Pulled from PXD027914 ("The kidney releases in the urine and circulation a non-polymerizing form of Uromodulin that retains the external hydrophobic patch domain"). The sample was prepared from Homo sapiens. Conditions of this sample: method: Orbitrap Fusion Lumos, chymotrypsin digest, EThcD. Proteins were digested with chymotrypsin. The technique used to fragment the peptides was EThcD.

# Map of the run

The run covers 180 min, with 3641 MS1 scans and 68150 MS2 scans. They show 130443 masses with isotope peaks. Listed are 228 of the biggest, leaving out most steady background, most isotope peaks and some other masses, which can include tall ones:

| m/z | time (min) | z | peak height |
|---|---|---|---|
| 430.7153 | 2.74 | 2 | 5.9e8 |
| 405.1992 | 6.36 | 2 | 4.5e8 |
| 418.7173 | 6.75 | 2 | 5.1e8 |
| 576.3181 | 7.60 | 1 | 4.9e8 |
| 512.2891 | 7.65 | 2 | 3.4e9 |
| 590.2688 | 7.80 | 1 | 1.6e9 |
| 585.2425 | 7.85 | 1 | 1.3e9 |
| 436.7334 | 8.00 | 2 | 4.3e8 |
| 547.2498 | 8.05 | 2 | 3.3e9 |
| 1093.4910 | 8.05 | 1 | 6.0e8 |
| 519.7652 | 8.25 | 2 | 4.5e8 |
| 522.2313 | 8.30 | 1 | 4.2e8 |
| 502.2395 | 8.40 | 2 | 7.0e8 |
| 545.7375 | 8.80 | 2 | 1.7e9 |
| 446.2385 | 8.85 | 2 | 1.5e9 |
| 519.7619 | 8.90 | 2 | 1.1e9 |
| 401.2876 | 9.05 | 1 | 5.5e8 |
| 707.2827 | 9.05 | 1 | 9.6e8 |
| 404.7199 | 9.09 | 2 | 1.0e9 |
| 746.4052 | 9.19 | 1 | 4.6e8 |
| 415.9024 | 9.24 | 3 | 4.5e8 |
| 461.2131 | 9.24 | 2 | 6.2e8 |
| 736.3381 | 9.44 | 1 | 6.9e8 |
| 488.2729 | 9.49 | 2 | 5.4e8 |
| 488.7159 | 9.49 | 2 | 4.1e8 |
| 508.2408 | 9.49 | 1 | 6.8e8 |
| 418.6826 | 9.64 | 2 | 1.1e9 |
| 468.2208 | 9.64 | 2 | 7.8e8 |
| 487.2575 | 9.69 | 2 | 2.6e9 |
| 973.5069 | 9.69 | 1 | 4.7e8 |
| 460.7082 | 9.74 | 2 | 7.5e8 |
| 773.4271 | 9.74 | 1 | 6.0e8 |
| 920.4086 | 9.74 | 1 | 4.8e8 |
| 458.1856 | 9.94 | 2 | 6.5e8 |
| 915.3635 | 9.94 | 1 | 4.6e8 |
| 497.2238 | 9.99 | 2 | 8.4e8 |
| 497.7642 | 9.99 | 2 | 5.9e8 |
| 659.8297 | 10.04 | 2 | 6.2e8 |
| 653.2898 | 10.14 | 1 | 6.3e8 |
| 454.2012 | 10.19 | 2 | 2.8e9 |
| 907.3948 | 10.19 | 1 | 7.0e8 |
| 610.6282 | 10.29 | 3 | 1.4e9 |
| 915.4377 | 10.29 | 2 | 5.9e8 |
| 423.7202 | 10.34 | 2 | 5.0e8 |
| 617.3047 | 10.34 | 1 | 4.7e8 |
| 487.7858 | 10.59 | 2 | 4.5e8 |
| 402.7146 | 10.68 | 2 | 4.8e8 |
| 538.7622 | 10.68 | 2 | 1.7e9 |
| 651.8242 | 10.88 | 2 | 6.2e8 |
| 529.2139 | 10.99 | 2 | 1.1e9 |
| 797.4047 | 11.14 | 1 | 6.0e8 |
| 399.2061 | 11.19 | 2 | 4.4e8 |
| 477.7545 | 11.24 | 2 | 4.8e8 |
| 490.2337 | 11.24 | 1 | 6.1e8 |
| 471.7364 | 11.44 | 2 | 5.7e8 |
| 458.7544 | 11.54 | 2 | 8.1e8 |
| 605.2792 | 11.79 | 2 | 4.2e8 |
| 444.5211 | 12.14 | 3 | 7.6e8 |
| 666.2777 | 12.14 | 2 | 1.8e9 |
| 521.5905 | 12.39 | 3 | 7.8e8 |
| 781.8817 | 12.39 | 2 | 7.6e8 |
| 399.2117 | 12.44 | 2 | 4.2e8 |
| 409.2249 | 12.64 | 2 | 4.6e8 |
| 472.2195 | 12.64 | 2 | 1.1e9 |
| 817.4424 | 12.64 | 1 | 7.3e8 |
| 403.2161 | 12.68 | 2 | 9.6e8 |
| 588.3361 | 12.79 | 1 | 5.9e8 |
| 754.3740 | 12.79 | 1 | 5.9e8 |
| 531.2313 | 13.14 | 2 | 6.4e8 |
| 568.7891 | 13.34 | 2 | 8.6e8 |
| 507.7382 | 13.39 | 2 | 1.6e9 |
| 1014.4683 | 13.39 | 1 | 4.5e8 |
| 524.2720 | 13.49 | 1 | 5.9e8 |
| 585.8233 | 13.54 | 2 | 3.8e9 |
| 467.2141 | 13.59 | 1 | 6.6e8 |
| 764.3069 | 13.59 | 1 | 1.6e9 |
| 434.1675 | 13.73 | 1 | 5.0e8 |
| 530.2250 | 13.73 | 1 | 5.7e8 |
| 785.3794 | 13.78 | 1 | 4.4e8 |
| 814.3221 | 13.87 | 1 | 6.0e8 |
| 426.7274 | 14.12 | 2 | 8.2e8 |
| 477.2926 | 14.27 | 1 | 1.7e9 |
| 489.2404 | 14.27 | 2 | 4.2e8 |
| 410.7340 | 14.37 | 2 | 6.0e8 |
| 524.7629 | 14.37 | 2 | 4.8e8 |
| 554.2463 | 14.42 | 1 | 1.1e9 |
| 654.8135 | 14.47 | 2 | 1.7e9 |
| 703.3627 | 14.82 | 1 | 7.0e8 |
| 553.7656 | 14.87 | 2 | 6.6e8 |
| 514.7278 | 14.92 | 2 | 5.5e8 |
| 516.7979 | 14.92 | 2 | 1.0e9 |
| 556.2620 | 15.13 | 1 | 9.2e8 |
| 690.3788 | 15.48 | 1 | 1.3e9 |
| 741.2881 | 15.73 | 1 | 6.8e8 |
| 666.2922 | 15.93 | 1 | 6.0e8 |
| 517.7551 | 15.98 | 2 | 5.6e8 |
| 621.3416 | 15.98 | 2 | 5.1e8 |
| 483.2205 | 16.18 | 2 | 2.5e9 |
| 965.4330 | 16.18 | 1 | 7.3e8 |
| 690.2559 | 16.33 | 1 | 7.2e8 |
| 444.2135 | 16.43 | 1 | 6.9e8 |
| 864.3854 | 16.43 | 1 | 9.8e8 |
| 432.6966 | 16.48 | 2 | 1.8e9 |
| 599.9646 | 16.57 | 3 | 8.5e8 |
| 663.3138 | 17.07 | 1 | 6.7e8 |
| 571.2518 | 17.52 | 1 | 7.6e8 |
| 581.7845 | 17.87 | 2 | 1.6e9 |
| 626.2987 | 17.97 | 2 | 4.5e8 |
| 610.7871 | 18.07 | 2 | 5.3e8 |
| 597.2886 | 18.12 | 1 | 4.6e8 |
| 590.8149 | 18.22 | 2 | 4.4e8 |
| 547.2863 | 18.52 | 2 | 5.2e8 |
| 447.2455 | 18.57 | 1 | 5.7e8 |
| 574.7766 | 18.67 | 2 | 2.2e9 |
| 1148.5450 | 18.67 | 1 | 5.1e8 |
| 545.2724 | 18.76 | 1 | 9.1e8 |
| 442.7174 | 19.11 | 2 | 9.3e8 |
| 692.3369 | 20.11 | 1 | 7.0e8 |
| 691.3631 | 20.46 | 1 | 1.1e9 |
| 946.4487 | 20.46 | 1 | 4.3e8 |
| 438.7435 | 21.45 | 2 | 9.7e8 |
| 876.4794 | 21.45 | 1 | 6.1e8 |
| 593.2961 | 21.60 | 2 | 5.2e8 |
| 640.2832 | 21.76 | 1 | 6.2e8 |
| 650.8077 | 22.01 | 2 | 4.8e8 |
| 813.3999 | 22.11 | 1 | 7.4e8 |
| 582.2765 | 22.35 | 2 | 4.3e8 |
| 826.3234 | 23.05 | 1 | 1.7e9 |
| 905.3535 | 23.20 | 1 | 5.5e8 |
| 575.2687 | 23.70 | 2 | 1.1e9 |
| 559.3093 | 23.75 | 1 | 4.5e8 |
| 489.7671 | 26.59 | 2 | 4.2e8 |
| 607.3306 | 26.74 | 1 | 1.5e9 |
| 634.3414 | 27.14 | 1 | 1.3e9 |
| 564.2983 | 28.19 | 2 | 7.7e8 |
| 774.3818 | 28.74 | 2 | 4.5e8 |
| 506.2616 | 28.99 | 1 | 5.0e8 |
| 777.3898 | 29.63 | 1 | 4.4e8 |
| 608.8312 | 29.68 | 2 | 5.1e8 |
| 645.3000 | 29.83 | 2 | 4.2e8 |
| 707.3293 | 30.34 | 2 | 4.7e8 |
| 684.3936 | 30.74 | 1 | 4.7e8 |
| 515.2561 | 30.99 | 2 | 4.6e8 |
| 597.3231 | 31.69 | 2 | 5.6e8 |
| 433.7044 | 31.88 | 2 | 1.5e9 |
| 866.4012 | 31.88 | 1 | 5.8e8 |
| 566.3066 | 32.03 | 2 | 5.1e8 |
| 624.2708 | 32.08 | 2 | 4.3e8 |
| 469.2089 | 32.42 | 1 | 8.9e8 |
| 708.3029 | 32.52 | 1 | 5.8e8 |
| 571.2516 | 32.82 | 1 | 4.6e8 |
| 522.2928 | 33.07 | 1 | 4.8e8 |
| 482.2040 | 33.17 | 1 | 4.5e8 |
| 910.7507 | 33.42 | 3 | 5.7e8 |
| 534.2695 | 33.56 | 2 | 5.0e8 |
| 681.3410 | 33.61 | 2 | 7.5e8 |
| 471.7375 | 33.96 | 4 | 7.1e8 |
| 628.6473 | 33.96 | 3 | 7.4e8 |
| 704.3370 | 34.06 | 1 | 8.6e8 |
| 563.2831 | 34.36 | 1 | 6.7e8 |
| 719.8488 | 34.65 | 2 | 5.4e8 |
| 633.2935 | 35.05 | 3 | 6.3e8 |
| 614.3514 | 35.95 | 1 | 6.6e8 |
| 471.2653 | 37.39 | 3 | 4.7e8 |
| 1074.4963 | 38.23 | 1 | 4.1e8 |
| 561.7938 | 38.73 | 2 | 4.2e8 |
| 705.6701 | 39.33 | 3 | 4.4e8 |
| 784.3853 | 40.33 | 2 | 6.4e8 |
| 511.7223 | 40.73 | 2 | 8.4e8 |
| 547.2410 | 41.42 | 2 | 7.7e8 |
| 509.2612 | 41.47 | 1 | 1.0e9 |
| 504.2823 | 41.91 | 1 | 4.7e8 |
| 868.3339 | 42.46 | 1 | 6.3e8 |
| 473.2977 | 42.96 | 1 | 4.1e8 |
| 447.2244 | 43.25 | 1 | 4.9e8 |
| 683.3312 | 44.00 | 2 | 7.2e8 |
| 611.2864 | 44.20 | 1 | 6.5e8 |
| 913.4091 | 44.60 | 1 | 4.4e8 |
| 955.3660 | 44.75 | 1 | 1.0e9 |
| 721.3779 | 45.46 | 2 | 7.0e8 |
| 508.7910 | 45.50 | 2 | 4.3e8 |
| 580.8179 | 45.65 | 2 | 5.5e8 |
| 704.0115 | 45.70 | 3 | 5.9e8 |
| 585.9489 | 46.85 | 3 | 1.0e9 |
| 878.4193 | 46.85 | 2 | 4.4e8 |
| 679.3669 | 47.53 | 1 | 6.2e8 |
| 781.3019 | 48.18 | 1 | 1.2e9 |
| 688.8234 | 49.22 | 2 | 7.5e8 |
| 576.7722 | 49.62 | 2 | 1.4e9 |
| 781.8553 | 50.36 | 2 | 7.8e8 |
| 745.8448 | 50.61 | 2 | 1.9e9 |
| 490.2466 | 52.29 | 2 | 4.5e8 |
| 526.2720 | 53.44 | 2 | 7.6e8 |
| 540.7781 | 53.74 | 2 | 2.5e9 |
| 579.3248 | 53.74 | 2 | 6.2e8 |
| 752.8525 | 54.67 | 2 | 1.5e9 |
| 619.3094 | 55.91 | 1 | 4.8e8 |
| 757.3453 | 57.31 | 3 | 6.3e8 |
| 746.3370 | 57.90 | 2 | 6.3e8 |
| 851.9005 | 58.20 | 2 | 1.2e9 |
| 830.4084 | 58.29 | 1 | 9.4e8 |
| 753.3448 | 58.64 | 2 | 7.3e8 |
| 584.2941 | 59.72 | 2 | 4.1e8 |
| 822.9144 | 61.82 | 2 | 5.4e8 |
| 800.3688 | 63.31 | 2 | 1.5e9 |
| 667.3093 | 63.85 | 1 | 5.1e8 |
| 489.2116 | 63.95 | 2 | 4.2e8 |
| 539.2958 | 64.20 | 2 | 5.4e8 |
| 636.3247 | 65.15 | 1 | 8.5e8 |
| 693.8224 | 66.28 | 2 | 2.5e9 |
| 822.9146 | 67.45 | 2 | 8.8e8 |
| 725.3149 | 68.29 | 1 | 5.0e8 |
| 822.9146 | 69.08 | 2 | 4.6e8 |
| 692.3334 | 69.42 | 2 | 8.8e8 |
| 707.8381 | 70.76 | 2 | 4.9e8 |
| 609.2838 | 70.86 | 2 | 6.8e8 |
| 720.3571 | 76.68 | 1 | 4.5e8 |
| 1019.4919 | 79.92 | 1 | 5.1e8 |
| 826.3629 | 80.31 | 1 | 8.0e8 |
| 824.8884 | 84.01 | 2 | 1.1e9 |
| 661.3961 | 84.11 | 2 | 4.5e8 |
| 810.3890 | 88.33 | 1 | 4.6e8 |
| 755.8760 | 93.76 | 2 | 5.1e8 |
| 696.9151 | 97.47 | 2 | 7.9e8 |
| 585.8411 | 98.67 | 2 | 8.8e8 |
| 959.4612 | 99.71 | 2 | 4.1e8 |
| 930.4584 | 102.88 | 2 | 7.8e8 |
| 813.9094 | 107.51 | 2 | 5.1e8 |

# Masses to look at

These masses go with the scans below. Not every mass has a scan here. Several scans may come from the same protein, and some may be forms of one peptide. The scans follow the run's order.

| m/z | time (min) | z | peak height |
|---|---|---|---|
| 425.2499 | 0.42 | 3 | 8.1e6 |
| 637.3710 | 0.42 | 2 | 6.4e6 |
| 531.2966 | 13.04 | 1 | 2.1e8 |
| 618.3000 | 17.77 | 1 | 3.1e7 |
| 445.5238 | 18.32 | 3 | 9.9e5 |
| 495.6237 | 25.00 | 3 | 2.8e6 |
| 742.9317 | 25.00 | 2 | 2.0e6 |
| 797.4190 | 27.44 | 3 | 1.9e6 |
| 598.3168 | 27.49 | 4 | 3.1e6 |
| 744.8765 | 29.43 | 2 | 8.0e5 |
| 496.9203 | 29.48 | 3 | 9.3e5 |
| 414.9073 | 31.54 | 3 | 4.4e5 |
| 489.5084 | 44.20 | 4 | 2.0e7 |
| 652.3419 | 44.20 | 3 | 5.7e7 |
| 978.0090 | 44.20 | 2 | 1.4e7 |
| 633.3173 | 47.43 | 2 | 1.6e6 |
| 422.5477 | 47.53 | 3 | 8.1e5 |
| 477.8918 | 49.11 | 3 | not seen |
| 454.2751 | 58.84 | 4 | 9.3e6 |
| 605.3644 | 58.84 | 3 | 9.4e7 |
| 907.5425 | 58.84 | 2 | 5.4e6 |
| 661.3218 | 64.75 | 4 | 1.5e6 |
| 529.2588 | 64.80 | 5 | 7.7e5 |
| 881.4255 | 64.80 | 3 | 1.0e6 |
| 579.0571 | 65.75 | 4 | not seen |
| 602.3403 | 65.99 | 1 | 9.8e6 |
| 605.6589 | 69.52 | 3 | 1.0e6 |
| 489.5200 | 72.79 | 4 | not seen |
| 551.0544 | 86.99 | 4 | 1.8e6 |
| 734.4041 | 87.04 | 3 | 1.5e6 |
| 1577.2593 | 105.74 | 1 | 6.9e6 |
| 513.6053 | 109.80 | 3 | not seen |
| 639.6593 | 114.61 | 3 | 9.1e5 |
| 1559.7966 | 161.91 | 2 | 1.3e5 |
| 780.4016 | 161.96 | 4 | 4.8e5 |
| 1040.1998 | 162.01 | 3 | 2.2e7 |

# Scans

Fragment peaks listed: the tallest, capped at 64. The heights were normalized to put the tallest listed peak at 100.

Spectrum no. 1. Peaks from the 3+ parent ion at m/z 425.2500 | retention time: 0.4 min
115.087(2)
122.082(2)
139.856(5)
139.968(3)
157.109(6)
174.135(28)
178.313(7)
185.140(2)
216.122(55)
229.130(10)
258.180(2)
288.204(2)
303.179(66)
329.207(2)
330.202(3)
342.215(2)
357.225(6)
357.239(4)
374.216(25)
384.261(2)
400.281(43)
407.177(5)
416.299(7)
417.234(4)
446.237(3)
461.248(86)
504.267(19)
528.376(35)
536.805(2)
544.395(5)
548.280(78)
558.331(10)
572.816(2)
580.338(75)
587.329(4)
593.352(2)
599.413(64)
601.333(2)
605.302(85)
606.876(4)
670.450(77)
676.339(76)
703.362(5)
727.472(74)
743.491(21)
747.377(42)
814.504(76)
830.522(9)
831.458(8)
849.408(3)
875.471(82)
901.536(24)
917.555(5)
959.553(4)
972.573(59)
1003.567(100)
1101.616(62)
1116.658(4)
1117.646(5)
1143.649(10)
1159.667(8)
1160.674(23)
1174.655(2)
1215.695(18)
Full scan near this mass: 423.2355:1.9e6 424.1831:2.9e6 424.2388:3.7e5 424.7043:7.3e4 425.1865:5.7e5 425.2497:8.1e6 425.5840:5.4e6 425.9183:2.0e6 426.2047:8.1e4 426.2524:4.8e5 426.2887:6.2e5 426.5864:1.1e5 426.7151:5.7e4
Candidate sequences:
- REASSGAAKKRL - 99%
From: Collagen alpha-1(VI) chain (COL6A1, P12109)
Identified fragments: {"1003.57": "c10", "461.25": "c4", "605.30": "c6", "875.47": "c9", "548.28": "c5", "670.45": "z6", "814.50": "z8", "676.34": "c7", "580.34": "c11(2+)", "727.47": "z7", "303.18": "c2", "599.41": "z5", "1101.62": "z11", "972.57": "z10", "400.28": "z3", "747.38": "c8", "528.38": "z4", "174.14": "c1", "374.22": "c3", "901.54": "z9", "743.49": "y7", "830.52": "y8", "1159.67": "c11", "416.30": "y3", "544.40": "y4", "917.56": "y9", "330.20": "y10(3+)", "288.20": "y2"}

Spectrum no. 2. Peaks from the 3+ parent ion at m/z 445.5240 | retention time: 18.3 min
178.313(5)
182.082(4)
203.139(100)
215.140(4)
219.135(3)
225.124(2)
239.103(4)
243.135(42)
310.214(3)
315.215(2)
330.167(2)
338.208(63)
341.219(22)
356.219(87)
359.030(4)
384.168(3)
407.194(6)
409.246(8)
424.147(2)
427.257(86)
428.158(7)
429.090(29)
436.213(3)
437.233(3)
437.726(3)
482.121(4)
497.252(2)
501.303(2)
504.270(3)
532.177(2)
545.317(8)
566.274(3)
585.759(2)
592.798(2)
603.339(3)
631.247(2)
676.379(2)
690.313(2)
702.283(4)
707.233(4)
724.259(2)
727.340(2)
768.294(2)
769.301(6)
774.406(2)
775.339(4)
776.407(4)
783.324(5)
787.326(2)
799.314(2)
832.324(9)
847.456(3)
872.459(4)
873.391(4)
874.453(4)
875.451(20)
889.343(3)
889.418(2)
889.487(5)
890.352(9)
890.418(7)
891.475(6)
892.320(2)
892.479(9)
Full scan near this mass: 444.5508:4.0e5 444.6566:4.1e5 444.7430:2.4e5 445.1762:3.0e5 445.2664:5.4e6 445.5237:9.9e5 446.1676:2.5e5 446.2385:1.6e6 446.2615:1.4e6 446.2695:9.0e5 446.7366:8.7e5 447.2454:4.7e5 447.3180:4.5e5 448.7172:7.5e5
Candidate sequences:
- WHDPHHDDLY - 75%
- something unlisted - 25%
From: Lysosomal thioesterase PPT2 (PPT2, Q9UMR5), if the peptide is right
Identified fragments: {"783.32": "z6", "182.08": "y1", "690.31": "c5", "585.76": "c9(2+)"}

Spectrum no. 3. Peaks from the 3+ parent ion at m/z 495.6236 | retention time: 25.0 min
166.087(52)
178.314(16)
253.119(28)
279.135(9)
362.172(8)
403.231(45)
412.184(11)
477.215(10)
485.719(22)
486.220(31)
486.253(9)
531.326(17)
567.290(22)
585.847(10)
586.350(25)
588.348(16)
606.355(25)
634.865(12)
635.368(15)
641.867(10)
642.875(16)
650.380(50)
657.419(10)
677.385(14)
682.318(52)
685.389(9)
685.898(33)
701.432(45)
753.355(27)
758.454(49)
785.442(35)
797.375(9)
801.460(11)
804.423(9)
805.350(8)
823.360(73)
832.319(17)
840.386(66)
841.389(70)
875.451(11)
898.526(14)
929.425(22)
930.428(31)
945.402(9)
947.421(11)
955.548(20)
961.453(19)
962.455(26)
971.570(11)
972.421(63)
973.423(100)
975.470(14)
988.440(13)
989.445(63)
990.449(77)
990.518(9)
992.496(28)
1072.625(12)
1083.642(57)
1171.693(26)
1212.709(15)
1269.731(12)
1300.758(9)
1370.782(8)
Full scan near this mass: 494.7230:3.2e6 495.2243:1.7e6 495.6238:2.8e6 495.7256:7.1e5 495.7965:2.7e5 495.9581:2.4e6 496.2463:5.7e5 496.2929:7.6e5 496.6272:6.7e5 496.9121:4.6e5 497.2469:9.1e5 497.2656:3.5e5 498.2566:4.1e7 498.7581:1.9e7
Candidate sequences:
- VTGAGKGIGRGTVQAL - 99%
From: L-xylulose reductase (DCXR, Q7Z4W1)
Identified fragments: {"1083.64": "z11", "650.38": "c14(2+)", "758.45": "c9", "701.43": "c8", "403.23": "c5", "785.44": "z8", "685.90": "c15(2+)", "1171.69": "c13", "586.35": "c13(2+)", "606.36": "z13(2+)", "955.55": "z10", "531.33": "c6", "588.35": "c7", "642.88": "y14(2+)", "1212.71": "z13+H", "635.37": "z14(2+) iso1", "677.39": "b15(2+)", "898.53": "z9", "1269.73": "z14+H", "1072.63": "c12", "634.87": "z14(2+)", "971.57": "y10", "801.46": "y8", "641.87": "b14(2+)", "685.39": "z15(2+)", "1370.78": "c15"}

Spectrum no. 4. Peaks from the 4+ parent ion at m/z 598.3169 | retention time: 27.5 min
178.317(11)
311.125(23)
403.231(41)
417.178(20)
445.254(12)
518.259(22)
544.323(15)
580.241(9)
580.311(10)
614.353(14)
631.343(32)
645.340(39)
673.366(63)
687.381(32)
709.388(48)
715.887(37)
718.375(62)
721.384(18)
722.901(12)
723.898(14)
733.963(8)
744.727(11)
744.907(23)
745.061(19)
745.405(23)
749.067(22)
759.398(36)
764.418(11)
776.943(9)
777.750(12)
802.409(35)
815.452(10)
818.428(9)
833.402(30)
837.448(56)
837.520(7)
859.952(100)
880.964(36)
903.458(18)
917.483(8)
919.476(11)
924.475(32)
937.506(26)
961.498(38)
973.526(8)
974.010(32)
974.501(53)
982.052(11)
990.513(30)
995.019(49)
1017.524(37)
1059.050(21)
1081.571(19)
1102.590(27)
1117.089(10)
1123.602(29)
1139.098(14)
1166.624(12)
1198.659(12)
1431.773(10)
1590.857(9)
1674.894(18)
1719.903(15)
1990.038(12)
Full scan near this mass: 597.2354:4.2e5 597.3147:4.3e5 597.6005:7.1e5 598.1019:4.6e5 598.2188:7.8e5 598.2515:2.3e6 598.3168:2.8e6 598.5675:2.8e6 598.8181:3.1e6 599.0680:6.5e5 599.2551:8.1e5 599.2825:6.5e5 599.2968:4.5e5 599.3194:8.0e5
Candidate sequences:
- EKQDISDKKAEKATEEVSKNL - 99%
From: Calcium-binding protein 39 (CAB39, Q9Y376)
Identified fragments: {"859.95": "c15(2+)", "673.37": "z6", "718.38": "c6", "837.45": "z15(2+)", "974.50": "z9", "995.02": "z18(2+)", "709.39": "c12(2+)", "403.23": "c3", "645.34": "c11(2+)", "961.50": "c8", "715.89": "z13(2+)", "1017.52": "c18(2+)", "880.96": "z16(2+)", "759.40": "c20(3+)", "802.41": "z7", "974.01": "c17(2+)", "924.48": "c16(2+)", "631.34": "c5", "833.40": "c7", "990.51": "y9", "1102.59": "z10", "937.51": "z17(2+)", "745.41": "c13(2+) iso1", "744.91": "c13(2+)", "749.07": "z20(3+)", "518.26": "c4", "1059.05": "z19(2+)", "1081.57": "c19(2+)", "903.46": "z8", "721.38": "c19(3+)", "1674.89": "z15+H", "544.32": "z5", "723.90": "y13(2+)", "1990.04": "z18+H", "445.25": "z4", "919.48": "y8", "1431.77": "z13+H", "818.43": "y7"}

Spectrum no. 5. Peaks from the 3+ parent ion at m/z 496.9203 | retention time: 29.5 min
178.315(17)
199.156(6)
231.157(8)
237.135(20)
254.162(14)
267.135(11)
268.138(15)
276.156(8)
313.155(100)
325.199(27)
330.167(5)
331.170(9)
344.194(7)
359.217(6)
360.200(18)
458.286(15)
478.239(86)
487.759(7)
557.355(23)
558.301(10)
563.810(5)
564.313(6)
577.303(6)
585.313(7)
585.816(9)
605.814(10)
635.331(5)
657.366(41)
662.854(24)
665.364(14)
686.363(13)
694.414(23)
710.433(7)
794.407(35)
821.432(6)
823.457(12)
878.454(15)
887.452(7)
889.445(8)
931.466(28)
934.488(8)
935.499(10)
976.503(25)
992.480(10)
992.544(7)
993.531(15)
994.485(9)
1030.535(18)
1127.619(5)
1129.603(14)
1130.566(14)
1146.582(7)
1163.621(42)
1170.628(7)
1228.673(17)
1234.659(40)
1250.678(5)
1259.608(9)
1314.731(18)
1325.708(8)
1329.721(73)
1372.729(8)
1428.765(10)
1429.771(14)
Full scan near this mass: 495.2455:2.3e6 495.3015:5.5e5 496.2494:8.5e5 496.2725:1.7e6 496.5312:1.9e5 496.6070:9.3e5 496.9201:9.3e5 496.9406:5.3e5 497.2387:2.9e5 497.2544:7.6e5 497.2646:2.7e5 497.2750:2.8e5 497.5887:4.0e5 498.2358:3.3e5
Candidate sequences:
- RGETPRVEEVGPY - 90%
From: Lysosome membrane protein 2 (SCARB2, Q14108)
Identified fragments: {"662.85": "c12(2+)", "360.20": "c3", "1130.57": "z10", "558.30": "c5", "605.81": "b11(2+)", "585.82": "c10(2+)", "1259.61": "z11", "231.16": "c2", "1170.63": "c10", "1146.58": "y10", "577.30": "b10(2+)"}

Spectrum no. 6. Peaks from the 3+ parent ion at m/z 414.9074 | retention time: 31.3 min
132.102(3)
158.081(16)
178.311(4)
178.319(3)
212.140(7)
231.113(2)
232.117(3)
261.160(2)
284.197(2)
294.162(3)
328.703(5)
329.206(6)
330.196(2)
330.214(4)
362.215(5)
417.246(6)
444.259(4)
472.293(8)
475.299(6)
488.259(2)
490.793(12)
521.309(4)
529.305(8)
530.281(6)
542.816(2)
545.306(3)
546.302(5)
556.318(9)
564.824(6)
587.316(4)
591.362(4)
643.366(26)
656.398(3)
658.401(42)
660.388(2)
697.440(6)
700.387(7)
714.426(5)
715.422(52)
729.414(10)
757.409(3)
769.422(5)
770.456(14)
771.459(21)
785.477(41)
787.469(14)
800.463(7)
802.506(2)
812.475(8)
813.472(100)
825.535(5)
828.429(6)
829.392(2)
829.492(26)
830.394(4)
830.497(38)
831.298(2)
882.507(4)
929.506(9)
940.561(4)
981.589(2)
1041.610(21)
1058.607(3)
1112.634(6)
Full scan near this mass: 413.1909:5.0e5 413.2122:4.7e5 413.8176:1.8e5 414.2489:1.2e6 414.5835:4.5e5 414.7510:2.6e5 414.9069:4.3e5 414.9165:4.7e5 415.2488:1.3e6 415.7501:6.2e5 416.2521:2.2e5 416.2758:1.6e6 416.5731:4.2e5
Candidate sequences:
- RSTLEPVEKAL - 90%
From: Heat shock 70 kDa protein 1A (HSPA1A, P0DMV8) (or a close relative)
Identified fragments: {"929.51": "c8", "529.31": "c9(2+)", "700.39": "c6-H", "800.46": "c7", "475.30": "c4", "564.82": "c10(2+)", "328.70": "y6(2+)", "362.22": "c3", "769.42": "z7", "882.51": "z8", "444.26": "z4", "587.32": "b5", "656.40": "y6", "132.10": "y1", "294.16": "b5(2+)"}

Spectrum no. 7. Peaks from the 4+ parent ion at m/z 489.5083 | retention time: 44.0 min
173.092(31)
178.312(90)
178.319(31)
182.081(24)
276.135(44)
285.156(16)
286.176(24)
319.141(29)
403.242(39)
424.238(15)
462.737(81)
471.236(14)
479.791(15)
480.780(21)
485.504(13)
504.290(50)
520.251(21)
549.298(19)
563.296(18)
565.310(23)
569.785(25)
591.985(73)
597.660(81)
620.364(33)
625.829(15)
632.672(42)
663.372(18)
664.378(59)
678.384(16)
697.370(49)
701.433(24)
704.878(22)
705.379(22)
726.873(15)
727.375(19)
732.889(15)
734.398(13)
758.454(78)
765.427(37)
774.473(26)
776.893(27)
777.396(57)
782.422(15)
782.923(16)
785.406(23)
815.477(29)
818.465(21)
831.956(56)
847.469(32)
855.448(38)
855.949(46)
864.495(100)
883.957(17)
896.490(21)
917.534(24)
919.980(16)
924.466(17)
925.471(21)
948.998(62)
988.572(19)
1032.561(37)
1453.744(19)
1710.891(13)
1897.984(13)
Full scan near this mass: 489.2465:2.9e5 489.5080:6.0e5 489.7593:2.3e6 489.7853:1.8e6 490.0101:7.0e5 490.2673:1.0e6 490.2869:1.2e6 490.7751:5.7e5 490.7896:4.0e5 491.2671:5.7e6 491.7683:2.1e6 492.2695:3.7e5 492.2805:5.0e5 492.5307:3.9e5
Candidate sequences:
- TAGRTDPAHDVRVAVVQY - 99%
From: Collagen alpha-1(VI) chain (COL6A1, P12109)
Identified fragments: {"462.74": "c9(2+)", "597.66": "c17(3+)", "591.99": "b17(3+)", "777.40": "z14(2+)", "831.96": "c16(2+)", "504.29": "c5", "697.37": "c13(2+)", "855.95": "z15(2+) iso1", "403.24": "c4", "855.45": "z15(2+)", "1032.56": "z9", "173.09": "b2", "776.89": "y14-NH3(2+)", "569.79": "c11(2+)", "182.08": "y1", "917.53": "z8", "785.41": "y14(2+)", "818.47": "z7", "520.25": "c10(2+)", "549.30": "b16(3+)", "727.38": "z13(2+) iso1", "1453.74": "z13+H", "663.37": "z6+H", "563.30": "z5", "883.96": "z16(2+)", "924.47": "c9", "678.38": "y6", "782.92": "c15(2+) iso1", "726.87": "z13(2+)", "732.89": "c14(2+)", "782.42": "c15(2+)", "1710.89": "z15+H"}

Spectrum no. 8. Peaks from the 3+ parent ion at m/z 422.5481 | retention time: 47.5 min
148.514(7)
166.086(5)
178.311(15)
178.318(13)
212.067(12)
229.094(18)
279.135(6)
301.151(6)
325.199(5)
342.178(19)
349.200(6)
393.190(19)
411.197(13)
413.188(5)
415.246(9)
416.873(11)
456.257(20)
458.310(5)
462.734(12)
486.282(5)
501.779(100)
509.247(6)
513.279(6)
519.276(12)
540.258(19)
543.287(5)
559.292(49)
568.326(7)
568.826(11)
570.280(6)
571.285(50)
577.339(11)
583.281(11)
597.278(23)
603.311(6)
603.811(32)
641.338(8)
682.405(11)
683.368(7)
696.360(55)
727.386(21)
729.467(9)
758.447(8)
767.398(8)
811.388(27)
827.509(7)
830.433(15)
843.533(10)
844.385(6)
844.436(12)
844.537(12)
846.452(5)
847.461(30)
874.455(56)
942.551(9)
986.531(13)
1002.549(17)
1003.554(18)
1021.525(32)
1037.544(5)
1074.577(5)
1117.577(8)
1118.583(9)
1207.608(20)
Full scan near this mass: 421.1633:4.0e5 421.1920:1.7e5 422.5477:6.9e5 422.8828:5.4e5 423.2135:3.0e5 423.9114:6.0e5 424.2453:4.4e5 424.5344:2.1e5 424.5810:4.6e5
Candidate sequences:
- NNLPDRFKDF - 99%
From: N-acetyllactosaminide beta-1,3-N-acetylglucosaminyltransferase 2 (B3GNT2, Q9NY97)
Identified fragments: {"501.78": "c8(2+)", "874.46": "c7", "696.36": "z5", "571.29": "c5", "559.29": "c9(2+)", "1021.53": "z8", "811.39": "z6", "727.39": "c6", "456.26": "c4", "342.18": "b3", "540.26": "z4", "393.19": "z3", "1003.55": "c8 iso1", "229.09": "b2", "1002.55": "c8", "519.28": "y8(2+)", "212.07": "b2-NH3", "462.73": "y7(2+)", "416.87": "prec-NH3(3+)", "1118.58": "c9 iso1", "1117.58": "c9", "570.28": "c5-H", "1037.54": "y8", "166.09": "y1"}

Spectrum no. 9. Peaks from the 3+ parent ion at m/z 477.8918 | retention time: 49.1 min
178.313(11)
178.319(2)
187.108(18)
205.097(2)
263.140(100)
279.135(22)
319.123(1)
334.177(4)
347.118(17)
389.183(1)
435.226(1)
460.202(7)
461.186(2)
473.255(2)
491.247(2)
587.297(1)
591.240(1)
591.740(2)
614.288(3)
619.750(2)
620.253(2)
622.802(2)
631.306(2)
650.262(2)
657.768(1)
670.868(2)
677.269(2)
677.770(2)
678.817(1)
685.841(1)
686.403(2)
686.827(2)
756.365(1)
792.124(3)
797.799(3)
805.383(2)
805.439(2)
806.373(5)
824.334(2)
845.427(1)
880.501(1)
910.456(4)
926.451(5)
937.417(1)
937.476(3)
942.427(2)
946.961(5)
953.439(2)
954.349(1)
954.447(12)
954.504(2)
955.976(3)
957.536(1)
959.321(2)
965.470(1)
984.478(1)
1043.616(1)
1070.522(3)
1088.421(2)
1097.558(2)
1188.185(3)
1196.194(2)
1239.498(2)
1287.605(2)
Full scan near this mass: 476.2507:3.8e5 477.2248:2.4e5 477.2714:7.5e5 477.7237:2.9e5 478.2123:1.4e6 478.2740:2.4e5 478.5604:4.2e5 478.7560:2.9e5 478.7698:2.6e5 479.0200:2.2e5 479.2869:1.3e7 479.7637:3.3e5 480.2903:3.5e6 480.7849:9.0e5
Candidate sequences:
- ESEKHQDILM(ox)W - 90%
From: N-acetyllactosaminide beta-1,3-N-acetylglucosaminyltransferase 2 (B3GNT2, Q9NY97)
Identified fragments: {"806.37": "z6+H", "614.29": "b10(2+)", "1070.52": "z8", "622.80": "c10(2+)", "491.25": "c4", "942.43": "z7", "205.10": "y1", "1097.56": "c9", "1287.61": "z10+H", "756.37": "c6", "984.48": "c8"}

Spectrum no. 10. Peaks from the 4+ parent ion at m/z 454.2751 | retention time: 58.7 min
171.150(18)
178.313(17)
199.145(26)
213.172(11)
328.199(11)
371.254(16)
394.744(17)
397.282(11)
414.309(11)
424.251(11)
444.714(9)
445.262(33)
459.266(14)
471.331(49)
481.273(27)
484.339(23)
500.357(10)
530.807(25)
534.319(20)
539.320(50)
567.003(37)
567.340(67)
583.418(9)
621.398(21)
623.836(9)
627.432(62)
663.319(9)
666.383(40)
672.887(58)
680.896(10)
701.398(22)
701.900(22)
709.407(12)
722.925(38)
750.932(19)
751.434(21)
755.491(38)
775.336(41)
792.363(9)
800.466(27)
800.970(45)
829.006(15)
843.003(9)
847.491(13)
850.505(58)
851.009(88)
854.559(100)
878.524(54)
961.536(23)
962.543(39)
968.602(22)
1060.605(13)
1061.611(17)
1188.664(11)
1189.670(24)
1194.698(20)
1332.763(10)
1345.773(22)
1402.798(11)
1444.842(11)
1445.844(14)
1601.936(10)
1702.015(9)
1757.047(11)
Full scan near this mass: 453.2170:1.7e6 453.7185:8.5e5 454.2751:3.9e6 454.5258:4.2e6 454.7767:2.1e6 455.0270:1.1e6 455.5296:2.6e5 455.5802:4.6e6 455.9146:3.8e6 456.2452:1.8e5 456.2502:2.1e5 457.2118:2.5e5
Candidate sequences:
- VVVVGRQVNEPHIRVL - 99%
From: Collagen alpha-1(VI) chain (COL6A1, P12109)
Identified fragments: {"854.56": "c8", "851.01": "c15(2+) iso1", "567.34": "c15(3+)", "627.43": "c6", "850.51": "c15(2+)", "672.89": "z11(2+)", "539.32": "y14(3+)", "471.33": "c5", "800.97": "c14(2+)", "666.38": "c12(2+)", "962.54": "z8+H", "722.93": "c13(2+)", "755.49": "c7", "567.00": "z15(3+)", "481.27": "z8(2+)", "800.47": "z14(2+)", "199.15": "b2", "530.81": "z9(2+)", "1189.67": "z10+H", "961.54": "z8", "484.34": "z4", "968.60": "c9", "701.90": "z12(2+) iso1", "1345.77": "z11+H", "701.40": "z12(2+)", "751.43": "z13(2+) iso1", "621.40": "z5", "534.32": "c14(3+)", "1194.70": "c11", "750.93": "z13(2+)", "171.15": "a2", "1061.61": "z9+H", "371.25": "z3", "1445.84": "c13 iso1", "847.49": "z7", "1060.61": "z9", "709.41": "y12(2+)", "397.28": "b4", "414.31": "c4", "1188.66": "z10", "1402.80": "z12+H", "424.25": "z7(2+)", "1444.84": "c13", "500.36": "y4", "680.90": "y11(2+)"}

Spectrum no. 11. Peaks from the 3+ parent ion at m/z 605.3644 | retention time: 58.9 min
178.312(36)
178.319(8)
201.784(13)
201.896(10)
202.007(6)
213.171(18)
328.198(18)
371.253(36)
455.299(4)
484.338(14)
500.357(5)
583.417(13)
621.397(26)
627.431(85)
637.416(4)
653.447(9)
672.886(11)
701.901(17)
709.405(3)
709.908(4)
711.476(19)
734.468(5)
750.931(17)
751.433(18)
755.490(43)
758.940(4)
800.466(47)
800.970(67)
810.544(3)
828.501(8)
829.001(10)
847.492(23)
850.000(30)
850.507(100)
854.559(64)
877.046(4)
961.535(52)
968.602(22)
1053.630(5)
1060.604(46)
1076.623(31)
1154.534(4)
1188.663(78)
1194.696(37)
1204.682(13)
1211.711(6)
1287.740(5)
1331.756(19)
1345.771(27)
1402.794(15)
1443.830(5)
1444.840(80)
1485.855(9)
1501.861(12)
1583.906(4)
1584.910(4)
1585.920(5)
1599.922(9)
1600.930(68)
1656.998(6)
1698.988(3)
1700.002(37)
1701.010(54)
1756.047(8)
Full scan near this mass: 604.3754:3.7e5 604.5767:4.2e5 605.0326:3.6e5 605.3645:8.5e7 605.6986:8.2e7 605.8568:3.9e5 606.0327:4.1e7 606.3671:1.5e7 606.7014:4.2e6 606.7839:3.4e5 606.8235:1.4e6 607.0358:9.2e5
The same neutral mass as scan 10, at another charge and at about the same time. The peaks in common include that scan's z5, z7, z8, z9, z10, z11(2+), z13(2+) and z14(2+).
Candidate sequences:
- VVVVGRQVNEPHIRVL - 99%
From: Collagen alpha-1(VI) chain (COL6A1, P12109)
Identified fragments: {"850.51": "c15(2+)", "627.43": "c6", "1444.84": "c13", "1188.66": "z10", "1600.93": "c14", "800.97": "c14(2+)", "854.56": "c8", "1701.01": "c15 iso1", "961.54": "z8", "800.47": "z14(2+)", "1060.60": "z9", "755.49": "c7", "1194.70": "c11", "1700.00": "c15", "371.25": "z3", "1076.62": "y9", "850.00": "z15(2+)", "1345.77": "z11+H", "621.40": "z5", "847.49": "z7", "968.60": "c9", "1331.76": "c12", "751.43": "z13(2+) iso1", "750.93": "z13(2+)", "1402.79": "z12+H", "484.34": "z4", "1204.68": "y10", "1501.86": "z13+H", "672.89": "z11(2+)", "1599.92": "z14", "1585.92": "b14 iso2", "734.47": "y6", "500.36": "y4", "1443.83": "c13-H", "1584.91": "b14 iso1", "709.91": "y12(2+) iso1", "637.42": "y5", "1583.91": "b14", "758.94": "y13(2+)", "1698.99": "z15", "709.41": "y12(2+)"}

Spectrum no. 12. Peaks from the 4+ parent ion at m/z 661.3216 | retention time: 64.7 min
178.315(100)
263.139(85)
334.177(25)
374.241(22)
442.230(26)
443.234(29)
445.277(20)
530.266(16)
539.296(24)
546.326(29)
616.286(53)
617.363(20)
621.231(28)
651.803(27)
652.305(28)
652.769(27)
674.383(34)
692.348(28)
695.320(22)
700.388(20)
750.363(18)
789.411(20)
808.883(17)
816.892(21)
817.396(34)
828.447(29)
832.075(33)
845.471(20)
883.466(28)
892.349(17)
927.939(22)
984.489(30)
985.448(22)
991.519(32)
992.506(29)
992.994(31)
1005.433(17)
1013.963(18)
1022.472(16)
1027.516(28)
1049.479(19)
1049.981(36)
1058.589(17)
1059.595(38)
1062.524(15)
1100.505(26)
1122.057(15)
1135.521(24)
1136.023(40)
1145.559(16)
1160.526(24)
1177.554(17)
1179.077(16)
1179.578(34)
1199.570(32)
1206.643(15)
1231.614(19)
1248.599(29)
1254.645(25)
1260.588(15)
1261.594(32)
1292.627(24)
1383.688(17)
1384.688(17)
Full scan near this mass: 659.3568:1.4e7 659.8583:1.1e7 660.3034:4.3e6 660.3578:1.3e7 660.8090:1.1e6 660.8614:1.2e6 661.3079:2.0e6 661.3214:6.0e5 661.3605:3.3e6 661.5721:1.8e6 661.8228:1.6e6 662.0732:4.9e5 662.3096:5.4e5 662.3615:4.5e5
Candidate sequences:
- EVKATAGDTHLGGEDFDNRLVNHF - 99%
From: Heat shock 70 kDa protein 1A (HSPA1A, P0DMV8) (or a close relative)
Identified fragments: {"1136.02": "z21(2+) iso1", "1049.98": "z19(2+) iso1", "817.40": "y14(2+) iso1", "674.38": "c7", "1179.58": "c22(2+) iso1", "832.08": "c23(3+)", "1261.59": "z10+H", "1199.57": "z22(2+)", "1248.60": "y23-NH3(2+)", "546.33": "c5", "692.35": "c14(2+)", "1027.52": "c10", "883.47": "z7", "1254.65": "c13", "1135.52": "z21(2+)", "927.94": "z16(2+)", "695.32": "z11(2+)", "985.45": "z17(2+)", "374.24": "c3", "816.89": "y14(2+)", "445.28": "c4", "617.36": "c6", "789.41": "c8", "1049.48": "z19(2+)", "1013.96": "z18(2+)", "808.88": "z14(2+)", "1384.69": "c14 iso1", "1383.69": "c14", "1179.08": "c22(2+)", "1145.56": "z9", "1122.06": "c21(2+)", "1260.59": "z10"}

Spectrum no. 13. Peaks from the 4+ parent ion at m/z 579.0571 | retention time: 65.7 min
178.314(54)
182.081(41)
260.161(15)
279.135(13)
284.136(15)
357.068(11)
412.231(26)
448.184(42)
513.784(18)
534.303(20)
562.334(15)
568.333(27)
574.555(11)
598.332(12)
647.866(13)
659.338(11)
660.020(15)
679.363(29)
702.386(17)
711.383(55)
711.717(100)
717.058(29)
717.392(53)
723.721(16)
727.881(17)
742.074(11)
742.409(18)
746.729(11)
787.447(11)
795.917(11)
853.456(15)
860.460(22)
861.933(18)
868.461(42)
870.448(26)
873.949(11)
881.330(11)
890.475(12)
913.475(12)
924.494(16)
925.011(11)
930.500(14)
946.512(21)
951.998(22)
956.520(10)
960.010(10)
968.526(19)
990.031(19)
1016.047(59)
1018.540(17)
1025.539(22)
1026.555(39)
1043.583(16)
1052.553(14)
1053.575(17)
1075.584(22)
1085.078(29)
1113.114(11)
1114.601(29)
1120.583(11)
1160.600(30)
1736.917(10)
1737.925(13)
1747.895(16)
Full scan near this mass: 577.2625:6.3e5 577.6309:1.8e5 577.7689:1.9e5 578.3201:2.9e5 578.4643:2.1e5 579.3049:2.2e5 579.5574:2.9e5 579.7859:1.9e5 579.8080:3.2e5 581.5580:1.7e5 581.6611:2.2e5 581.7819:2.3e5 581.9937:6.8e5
Candidate sequences:
- EHKRKELEQVC(cam)NPIISGLY - 99%
From: Heat shock 70 kDa protein 1A (HSPA1A, P0DMV8)
Identified fragments: {"711.72": "b18(3+) iso1", "1016.05": "z17(2+)", "711.38": "b18(3+)", "717.39": "c18(3+) iso1", "182.08": "y1", "679.36": "c17(3+)", "717.06": "c18(3+)", "568.33": "c4", "412.23": "c3", "952.00": "z16(2+)", "860.46": "z8", "946.51": "c15(2+)", "534.30": "c8(2+)", "990.03": "c16(2+)", "727.88": "c11(2+)", "1018.54": "c17(2+)", "1747.90": "z15+H", "284.14": "c2", "647.87": "c10(2+)", "598.33": "c9(2+)", "574.56": "prec-H2O(4+)", "873.95": "z15(2+)", "960.01": "y16(2+)"}

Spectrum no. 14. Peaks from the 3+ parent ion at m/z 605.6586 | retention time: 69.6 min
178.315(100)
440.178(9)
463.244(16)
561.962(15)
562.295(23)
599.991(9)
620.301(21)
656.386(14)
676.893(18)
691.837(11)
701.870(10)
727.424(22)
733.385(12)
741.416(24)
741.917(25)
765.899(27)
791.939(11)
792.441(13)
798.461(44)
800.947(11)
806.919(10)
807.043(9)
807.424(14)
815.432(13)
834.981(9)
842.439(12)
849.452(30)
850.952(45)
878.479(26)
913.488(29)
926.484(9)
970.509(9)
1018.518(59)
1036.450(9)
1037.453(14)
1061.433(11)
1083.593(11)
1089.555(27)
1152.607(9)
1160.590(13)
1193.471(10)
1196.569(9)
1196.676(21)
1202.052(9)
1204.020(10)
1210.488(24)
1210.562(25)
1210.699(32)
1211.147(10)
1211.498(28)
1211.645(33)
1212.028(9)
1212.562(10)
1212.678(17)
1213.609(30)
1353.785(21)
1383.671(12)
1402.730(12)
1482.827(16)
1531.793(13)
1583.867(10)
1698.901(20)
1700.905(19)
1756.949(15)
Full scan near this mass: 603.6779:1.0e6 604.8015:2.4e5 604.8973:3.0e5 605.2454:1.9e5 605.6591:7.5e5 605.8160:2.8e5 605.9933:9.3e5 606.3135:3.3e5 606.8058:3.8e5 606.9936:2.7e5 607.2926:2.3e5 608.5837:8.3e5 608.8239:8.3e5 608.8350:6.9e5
Candidate sequences:
- TDTERLIGDAAKNQVAL - 99%
From: Heat shock 70 kDa protein 1A (HSPA1A, P0DMV8)
Identified fragments: {"1018.52": "c9", "850.95": "c16(2+)", "798.46": "z8", "849.45": "z16(2+)", "913.49": "z9", "765.90": "c14(2+)", "1089.56": "c10", "741.92": "z14(2+) iso1", "741.42": "z14(2+)", "727.42": "z7", "1353.79": "z13+H", "620.30": "c5", "1196.68": "z12", "1698.90": "z16+H", "1700.91": "c16", "676.89": "z13(2+)", "1482.83": "z14+H", "807.42": "b15(2+) iso1", "656.39": "z6", "792.44": "z15(2+) iso1", "1160.59": "c11", "815.43": "c15(2+)", "1402.73": "c13", "733.39": "c6", "842.44": "b16(2+)", "791.94": "z15(2+)", "1083.59": "z11", "806.92": "b15(2+)", "701.87": "c13(2+)", "970.51": "z10"}

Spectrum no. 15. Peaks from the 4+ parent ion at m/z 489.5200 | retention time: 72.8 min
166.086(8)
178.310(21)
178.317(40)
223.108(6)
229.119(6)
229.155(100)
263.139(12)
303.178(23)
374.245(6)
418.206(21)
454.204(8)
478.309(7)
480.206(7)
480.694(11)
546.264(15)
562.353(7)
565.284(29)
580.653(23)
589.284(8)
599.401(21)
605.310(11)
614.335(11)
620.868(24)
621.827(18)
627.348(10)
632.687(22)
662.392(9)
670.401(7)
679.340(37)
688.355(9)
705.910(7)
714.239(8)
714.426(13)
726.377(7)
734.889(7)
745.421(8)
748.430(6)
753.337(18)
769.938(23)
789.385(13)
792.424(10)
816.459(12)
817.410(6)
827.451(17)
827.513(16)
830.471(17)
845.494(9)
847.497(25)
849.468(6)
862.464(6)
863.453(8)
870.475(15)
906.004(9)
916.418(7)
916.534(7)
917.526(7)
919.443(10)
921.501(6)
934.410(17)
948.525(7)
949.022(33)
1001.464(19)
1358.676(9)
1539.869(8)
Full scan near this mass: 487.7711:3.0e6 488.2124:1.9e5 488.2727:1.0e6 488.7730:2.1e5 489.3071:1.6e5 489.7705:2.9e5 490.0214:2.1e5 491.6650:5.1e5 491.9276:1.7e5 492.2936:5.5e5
Candidate sequences:
- ERDQSVGDPKIDLIRTL - 99%
From: Lysosome membrane protein 2 (SCARB2, Q14108)
Identified fragments: {"679.34": "c12(2+)", "565.28": "c10(2+)", "620.87": "y11(2+)", "303.18": "c2", "580.65": "c15(3+)", "769.94": "z14(2+)", "418.21": "c3", "599.40": "z5", "1001.46": "c9", "621.83": "c11(2+)", "827.45": "z15(2+)", "827.51": "z7", "870.48": "c15(2+)", "546.26": "c4", "789.39": "c7", "714.43": "z6", "614.34": "c16(3+)", "792.42": "c14(2+)", "662.39": "z12(2+)", "1539.87": "z14+H", "478.31": "z8(2+)", "705.91": "z13(2+)", "670.40": "y12(2+)", "229.12": "int. ID"}

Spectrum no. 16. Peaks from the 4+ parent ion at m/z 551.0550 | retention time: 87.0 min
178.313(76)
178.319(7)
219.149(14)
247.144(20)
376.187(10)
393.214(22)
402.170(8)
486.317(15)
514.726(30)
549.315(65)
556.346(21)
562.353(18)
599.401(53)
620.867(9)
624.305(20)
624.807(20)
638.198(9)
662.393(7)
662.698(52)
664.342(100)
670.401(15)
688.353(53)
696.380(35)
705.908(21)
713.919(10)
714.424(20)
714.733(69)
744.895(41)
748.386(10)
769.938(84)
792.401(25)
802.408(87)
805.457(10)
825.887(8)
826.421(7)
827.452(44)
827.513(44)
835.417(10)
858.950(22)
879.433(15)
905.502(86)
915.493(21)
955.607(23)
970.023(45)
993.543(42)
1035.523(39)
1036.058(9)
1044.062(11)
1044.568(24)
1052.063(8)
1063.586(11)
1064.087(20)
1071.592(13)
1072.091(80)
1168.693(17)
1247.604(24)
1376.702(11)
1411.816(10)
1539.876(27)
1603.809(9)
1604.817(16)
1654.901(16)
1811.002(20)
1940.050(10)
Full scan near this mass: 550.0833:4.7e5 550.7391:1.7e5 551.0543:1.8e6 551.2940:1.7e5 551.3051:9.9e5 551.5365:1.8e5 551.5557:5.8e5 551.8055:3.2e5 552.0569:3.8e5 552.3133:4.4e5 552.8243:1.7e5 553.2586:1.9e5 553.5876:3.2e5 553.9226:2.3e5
Relative to scan 15, the neutral mass is about 246.14 Da heavier. The peaks in common include that scan's y12(2+), z5, z6, z7, z12(2+), z13(2+), z14(2+) and z15(2+). Shifted by that mass: that scan's c2 to 549.32 (c4 here), c3 to 664.34 (c5 here), c4 to 792.40 (c6 here), c7 to 1035.52 (c9 here), c9 to 1247.60 (c11 here).
Candidate sequences:
- VFERDQSVGDPKIDLIRTL - 99%
From: Lysosome membrane protein 2 (SCARB2, Q14108)
Identified fragments: {"664.34": "c5", "802.41": "c14(2+)", "905.50": "z16(2+)", "769.94": "z14(2+)", "549.32": "c4", "688.35": "c12(2+)", "599.40": "z5", "662.70": "c17(3+)", "970.02": "z17(2+)", "827.45": "z15(2+)", "827.51": "z7", "993.54": "c17(2+)", "744.90": "c13(2+)", "1035.52": "c9", "696.38": "c18(3+)", "1539.88": "z14+H", "792.40": "c6", "1247.60": "c11", "1044.57": "c18(2+) iso1", "955.61": "z8", "393.21": "c3", "858.95": "c15(2+)", "915.49": "c16(2+)", "705.91": "z13(2+)", "1811.00": "z16+H", "624.81": "c11(2+) iso1", "247.14": "b2", "714.42": "z6", "624.31": "c11(2+)", "1168.69": "z10+H", "1604.82": "c14 iso1", "1654.90": "z15+H", "670.40": "y12(2+)", "486.32": "z4", "879.43": "c7", "219.15": "a2", "1044.06": "c18(2+)", "1411.82": "z13+H", "713.92": "y13(2+)", "1940.05": "z17+H", "376.19": "b3", "620.87": "y11(2+)", "1603.81": "c14", "662.39": "z12(2+)"}

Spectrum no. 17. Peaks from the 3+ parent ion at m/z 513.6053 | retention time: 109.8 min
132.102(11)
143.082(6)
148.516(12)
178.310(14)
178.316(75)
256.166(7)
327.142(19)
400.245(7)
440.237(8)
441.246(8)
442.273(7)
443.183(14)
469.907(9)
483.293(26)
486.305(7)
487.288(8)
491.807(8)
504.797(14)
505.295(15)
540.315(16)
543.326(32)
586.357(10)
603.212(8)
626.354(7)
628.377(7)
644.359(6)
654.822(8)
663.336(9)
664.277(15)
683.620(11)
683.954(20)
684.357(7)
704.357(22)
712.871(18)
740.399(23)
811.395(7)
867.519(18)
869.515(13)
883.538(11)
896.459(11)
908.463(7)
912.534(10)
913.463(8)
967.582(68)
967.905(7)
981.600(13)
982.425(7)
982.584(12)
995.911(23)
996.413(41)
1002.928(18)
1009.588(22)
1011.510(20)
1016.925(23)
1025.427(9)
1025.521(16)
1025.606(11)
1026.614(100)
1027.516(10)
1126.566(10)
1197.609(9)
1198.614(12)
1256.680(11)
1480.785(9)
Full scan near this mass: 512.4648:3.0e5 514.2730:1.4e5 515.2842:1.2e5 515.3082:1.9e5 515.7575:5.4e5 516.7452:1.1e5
Candidate sequences:
- EHRLIDDMVAQVL - 90%
From: Isocitrate dehydrogenase [NADP], mitochondrial (IDH2, P48735)
Identified fragments: {"704.36": "b12(2+)", "712.87": "c12(2+)", "1198.61": "c10 iso1", "132.10": "y1", "896.46": "c7", "1256.68": "z11", "1126.57": "c9", "1197.61": "c10", "663.34": "c11(2+)", "654.82": "b11(2+)", "440.24": "c3", "644.36": "z6"}

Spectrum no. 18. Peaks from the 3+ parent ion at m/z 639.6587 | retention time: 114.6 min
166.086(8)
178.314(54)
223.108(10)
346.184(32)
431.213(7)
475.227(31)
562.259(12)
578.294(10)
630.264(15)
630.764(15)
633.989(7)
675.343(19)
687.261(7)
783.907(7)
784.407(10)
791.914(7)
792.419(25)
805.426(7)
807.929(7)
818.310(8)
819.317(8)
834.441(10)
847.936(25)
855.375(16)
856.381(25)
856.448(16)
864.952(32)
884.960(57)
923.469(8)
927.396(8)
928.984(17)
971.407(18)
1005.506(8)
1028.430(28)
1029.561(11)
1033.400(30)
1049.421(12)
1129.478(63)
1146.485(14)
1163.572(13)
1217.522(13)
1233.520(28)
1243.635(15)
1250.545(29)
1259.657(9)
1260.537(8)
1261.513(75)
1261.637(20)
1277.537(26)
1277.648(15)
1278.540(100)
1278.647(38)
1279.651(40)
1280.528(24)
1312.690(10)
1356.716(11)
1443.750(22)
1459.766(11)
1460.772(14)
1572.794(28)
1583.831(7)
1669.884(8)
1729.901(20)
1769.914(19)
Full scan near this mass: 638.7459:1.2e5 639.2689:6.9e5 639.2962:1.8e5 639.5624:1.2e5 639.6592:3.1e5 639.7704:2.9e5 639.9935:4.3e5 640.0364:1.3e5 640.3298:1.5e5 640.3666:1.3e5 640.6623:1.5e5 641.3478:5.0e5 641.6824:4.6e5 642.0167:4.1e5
Candidate sequences:
- DGRESLRPLWEQVQGF - 99%
From: Lysosomal thioesterase PPT2 (PPT2, Q9UMR5)
Identified fragments: {"884.96": "c15(2+)", "346.18": "c3", "864.95": "z14(2+)", "475.23": "c4", "1572.79": "z13", "792.42": "c13(2+)", "847.94": "b14(2+)", "1443.75": "z12", "1729.90": "z14+H", "675.34": "c6", "856.45": "c14(2+)", "1243.64": "z10", "1460.77": "y12 iso1", "562.26": "c5", "1459.77": "y12", "1356.72": "c11", "223.11": "y2", "784.41": "b13(2+) iso1", "578.29": "y5", "1259.66": "y10", "166.09": "y1", "783.91": "b13(2+)", "633.99": "prec-NH3(3+)", "1583.83": "c13"}

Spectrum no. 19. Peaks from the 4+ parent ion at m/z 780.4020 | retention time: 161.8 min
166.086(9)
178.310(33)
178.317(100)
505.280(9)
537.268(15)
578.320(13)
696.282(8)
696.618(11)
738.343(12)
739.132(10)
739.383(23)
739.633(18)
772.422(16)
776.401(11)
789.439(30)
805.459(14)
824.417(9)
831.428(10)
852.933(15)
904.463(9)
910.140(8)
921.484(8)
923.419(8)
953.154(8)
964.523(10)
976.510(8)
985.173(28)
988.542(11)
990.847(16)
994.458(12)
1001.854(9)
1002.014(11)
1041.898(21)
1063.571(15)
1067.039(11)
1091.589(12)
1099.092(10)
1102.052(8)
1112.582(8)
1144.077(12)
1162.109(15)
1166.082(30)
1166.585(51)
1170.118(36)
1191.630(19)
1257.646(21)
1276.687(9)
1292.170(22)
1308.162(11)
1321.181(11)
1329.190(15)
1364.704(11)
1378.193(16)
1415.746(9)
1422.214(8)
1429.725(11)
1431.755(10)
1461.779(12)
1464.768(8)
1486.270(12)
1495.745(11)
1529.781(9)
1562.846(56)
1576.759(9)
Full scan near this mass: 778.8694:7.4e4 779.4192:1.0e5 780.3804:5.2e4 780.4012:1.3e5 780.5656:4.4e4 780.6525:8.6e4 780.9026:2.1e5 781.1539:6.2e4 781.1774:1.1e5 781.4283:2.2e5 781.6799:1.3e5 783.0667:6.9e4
Candidate sequences:
- LFSDGNSQGATPAAIEKAVQEAQRAGIEIF - 99%
From: Collagen alpha-1(VI) chain (COL6A1, P12109)
Identified fragments: {"1166.59": "c23(2+) iso1", "789.44": "z7", "1166.08": "c23(2+)", "985.17": "b29(3+)", "1292.17": "z25(2+)", "1191.63": "z23(2+)", "772.42": "z14(2+)", "990.85": "c29(3+)", "1378.19": "z27(2+)", "1063.57": "z20(2+)", "537.27": "c5", "852.93": "c17(2+)", "805.46": "y7", "578.32": "y5", "994.46": "c10", "738.34": "c7", "1308.16": "c26(2+)", "1364.70": "c27(2+)", "1429.73": "y28(2+)", "988.54": "z9", "1002.01": "c20(2+)", "1431.76": "y13", "1099.09": "z21(2+)", "964.52": "z18(2+)", "505.28": "z4", "1415.75": "z13", "166.09": "y1", "1576.76": "c16", "904.46": "b27(3+)", "953.15": "c28(3+)", "923.42": "c9", "1102.05": "c22(2+)", "910.14": "c27(3+)"}

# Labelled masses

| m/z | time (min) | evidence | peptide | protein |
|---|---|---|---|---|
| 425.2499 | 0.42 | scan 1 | REASSGAAKKRL | COL6A1 |
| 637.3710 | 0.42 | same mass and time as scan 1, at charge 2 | REASSGAAKKRL | COL6A1 |
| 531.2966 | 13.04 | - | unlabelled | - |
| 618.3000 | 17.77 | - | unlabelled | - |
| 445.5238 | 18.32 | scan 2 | WHDPHHDDLY (uncertain) | PPT2, if the peptide is right |
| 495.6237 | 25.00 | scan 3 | VTGAGKGIGRGTVQAL | DCXR |
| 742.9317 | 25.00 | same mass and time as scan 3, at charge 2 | VTGAGKGIGRGTVQAL | DCXR |
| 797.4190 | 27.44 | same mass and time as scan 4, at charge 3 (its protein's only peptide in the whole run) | EKQDISDKKAEKATEEVSKNL | CAB39 (rests on one peptide) |
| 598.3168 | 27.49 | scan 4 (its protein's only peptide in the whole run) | EKQDISDKKAEKATEEVSKNL | CAB39 (rests on one peptide) |
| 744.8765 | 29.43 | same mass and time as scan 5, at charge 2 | RGETPRVEEVGPY | SCARB2 |
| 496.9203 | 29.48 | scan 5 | RGETPRVEEVGPY | SCARB2 |
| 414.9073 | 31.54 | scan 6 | RSTLEPVEKAL | HSPA1A (or a close relative) |
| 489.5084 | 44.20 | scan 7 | TAGRTDPAHDVRVAVVQY | COL6A1 |
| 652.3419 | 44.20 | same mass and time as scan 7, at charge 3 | TAGRTDPAHDVRVAVVQY | COL6A1 |
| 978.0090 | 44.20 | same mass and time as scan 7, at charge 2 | TAGRTDPAHDVRVAVVQY | COL6A1 |
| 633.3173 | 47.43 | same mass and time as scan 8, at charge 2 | NNLPDRFKDF | B3GNT2 |
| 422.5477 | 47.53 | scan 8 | NNLPDRFKDF | B3GNT2 |
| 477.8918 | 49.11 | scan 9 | ESEKHQDILM(ox)W | B3GNT2 |
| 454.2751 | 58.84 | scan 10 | VVVVGRQVNEPHIRVL | COL6A1 |
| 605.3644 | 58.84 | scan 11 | VVVVGRQVNEPHIRVL | COL6A1 |
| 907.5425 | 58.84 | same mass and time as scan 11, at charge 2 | VVVVGRQVNEPHIRVL | COL6A1 |
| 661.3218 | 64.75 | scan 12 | EVKATAGDTHLGGEDFDNRLVNHF | HSPA1A (or a close relative) |
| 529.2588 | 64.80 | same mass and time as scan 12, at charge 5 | EVKATAGDTHLGGEDFDNRLVNHF | HSPA1A (or a close relative) |
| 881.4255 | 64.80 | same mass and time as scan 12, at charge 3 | EVKATAGDTHLGGEDFDNRLVNHF | HSPA1A (or a close relative) |
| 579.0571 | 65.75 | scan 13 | EHKRKELEQVC(cam)NPIISGLY | HSPA1A |
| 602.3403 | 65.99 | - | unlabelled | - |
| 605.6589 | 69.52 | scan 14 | TDTERLIGDAAKNQVAL | HSPA1A |
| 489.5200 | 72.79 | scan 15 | ERDQSVGDPKIDLIRTL | SCARB2 |
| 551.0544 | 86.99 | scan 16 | VFERDQSVGDPKIDLIRTL | SCARB2 |
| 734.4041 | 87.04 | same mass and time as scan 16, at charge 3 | VFERDQSVGDPKIDLIRTL | SCARB2 |
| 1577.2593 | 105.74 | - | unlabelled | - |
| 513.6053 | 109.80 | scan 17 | EHRLIDDMVAQVL | IDH2 |
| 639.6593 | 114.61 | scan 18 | DGRESLRPLWEQVQGF | PPT2 |
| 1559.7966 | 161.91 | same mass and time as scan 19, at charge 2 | LFSDGNSQGATPAAIEKAVQEAQRAGIEIF | COL6A1 |
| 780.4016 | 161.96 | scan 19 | LFSDGNSQGATPAAIEKAVQEAQRAGIEIF | COL6A1 |
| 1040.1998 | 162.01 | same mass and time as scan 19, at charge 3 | LFSDGNSQGATPAAIEKAVQEAQRAGIEIF | COL6A1 |

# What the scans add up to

- Scans 1, 7, 10, 11 and 19: 4 peptides of Collagen alpha-1(VI) chain (COL6A1, P12109). These scans cover residues 861-878, 928-939 and 941-986 of its 1028 residues.
- Scans 5, 15 and 16: 3 peptides of Lysosome membrane protein 2 (SCARB2, Q14108). These scans cover residues 77-89 and 118-136 of its 478 residues.
- Scans 6, 12, 13 and 14: 4 peptides of Heat shock 70 kDa protein 1A (HSPA1A, P0DMV8). These scans cover residues 45-61, 218-241, 311-321 and 593-611 of its 641 residues. 2 of the peptides could also come from a close relative.
- Scans 8 and 9: 2 peptides of N-acetyllactosaminide beta-1,3-N-acetylglucosaminyltransferase 2 (B3GNT2, Q9NY97). These scans cover residues 110-119 and 201-211 of its 397 residues.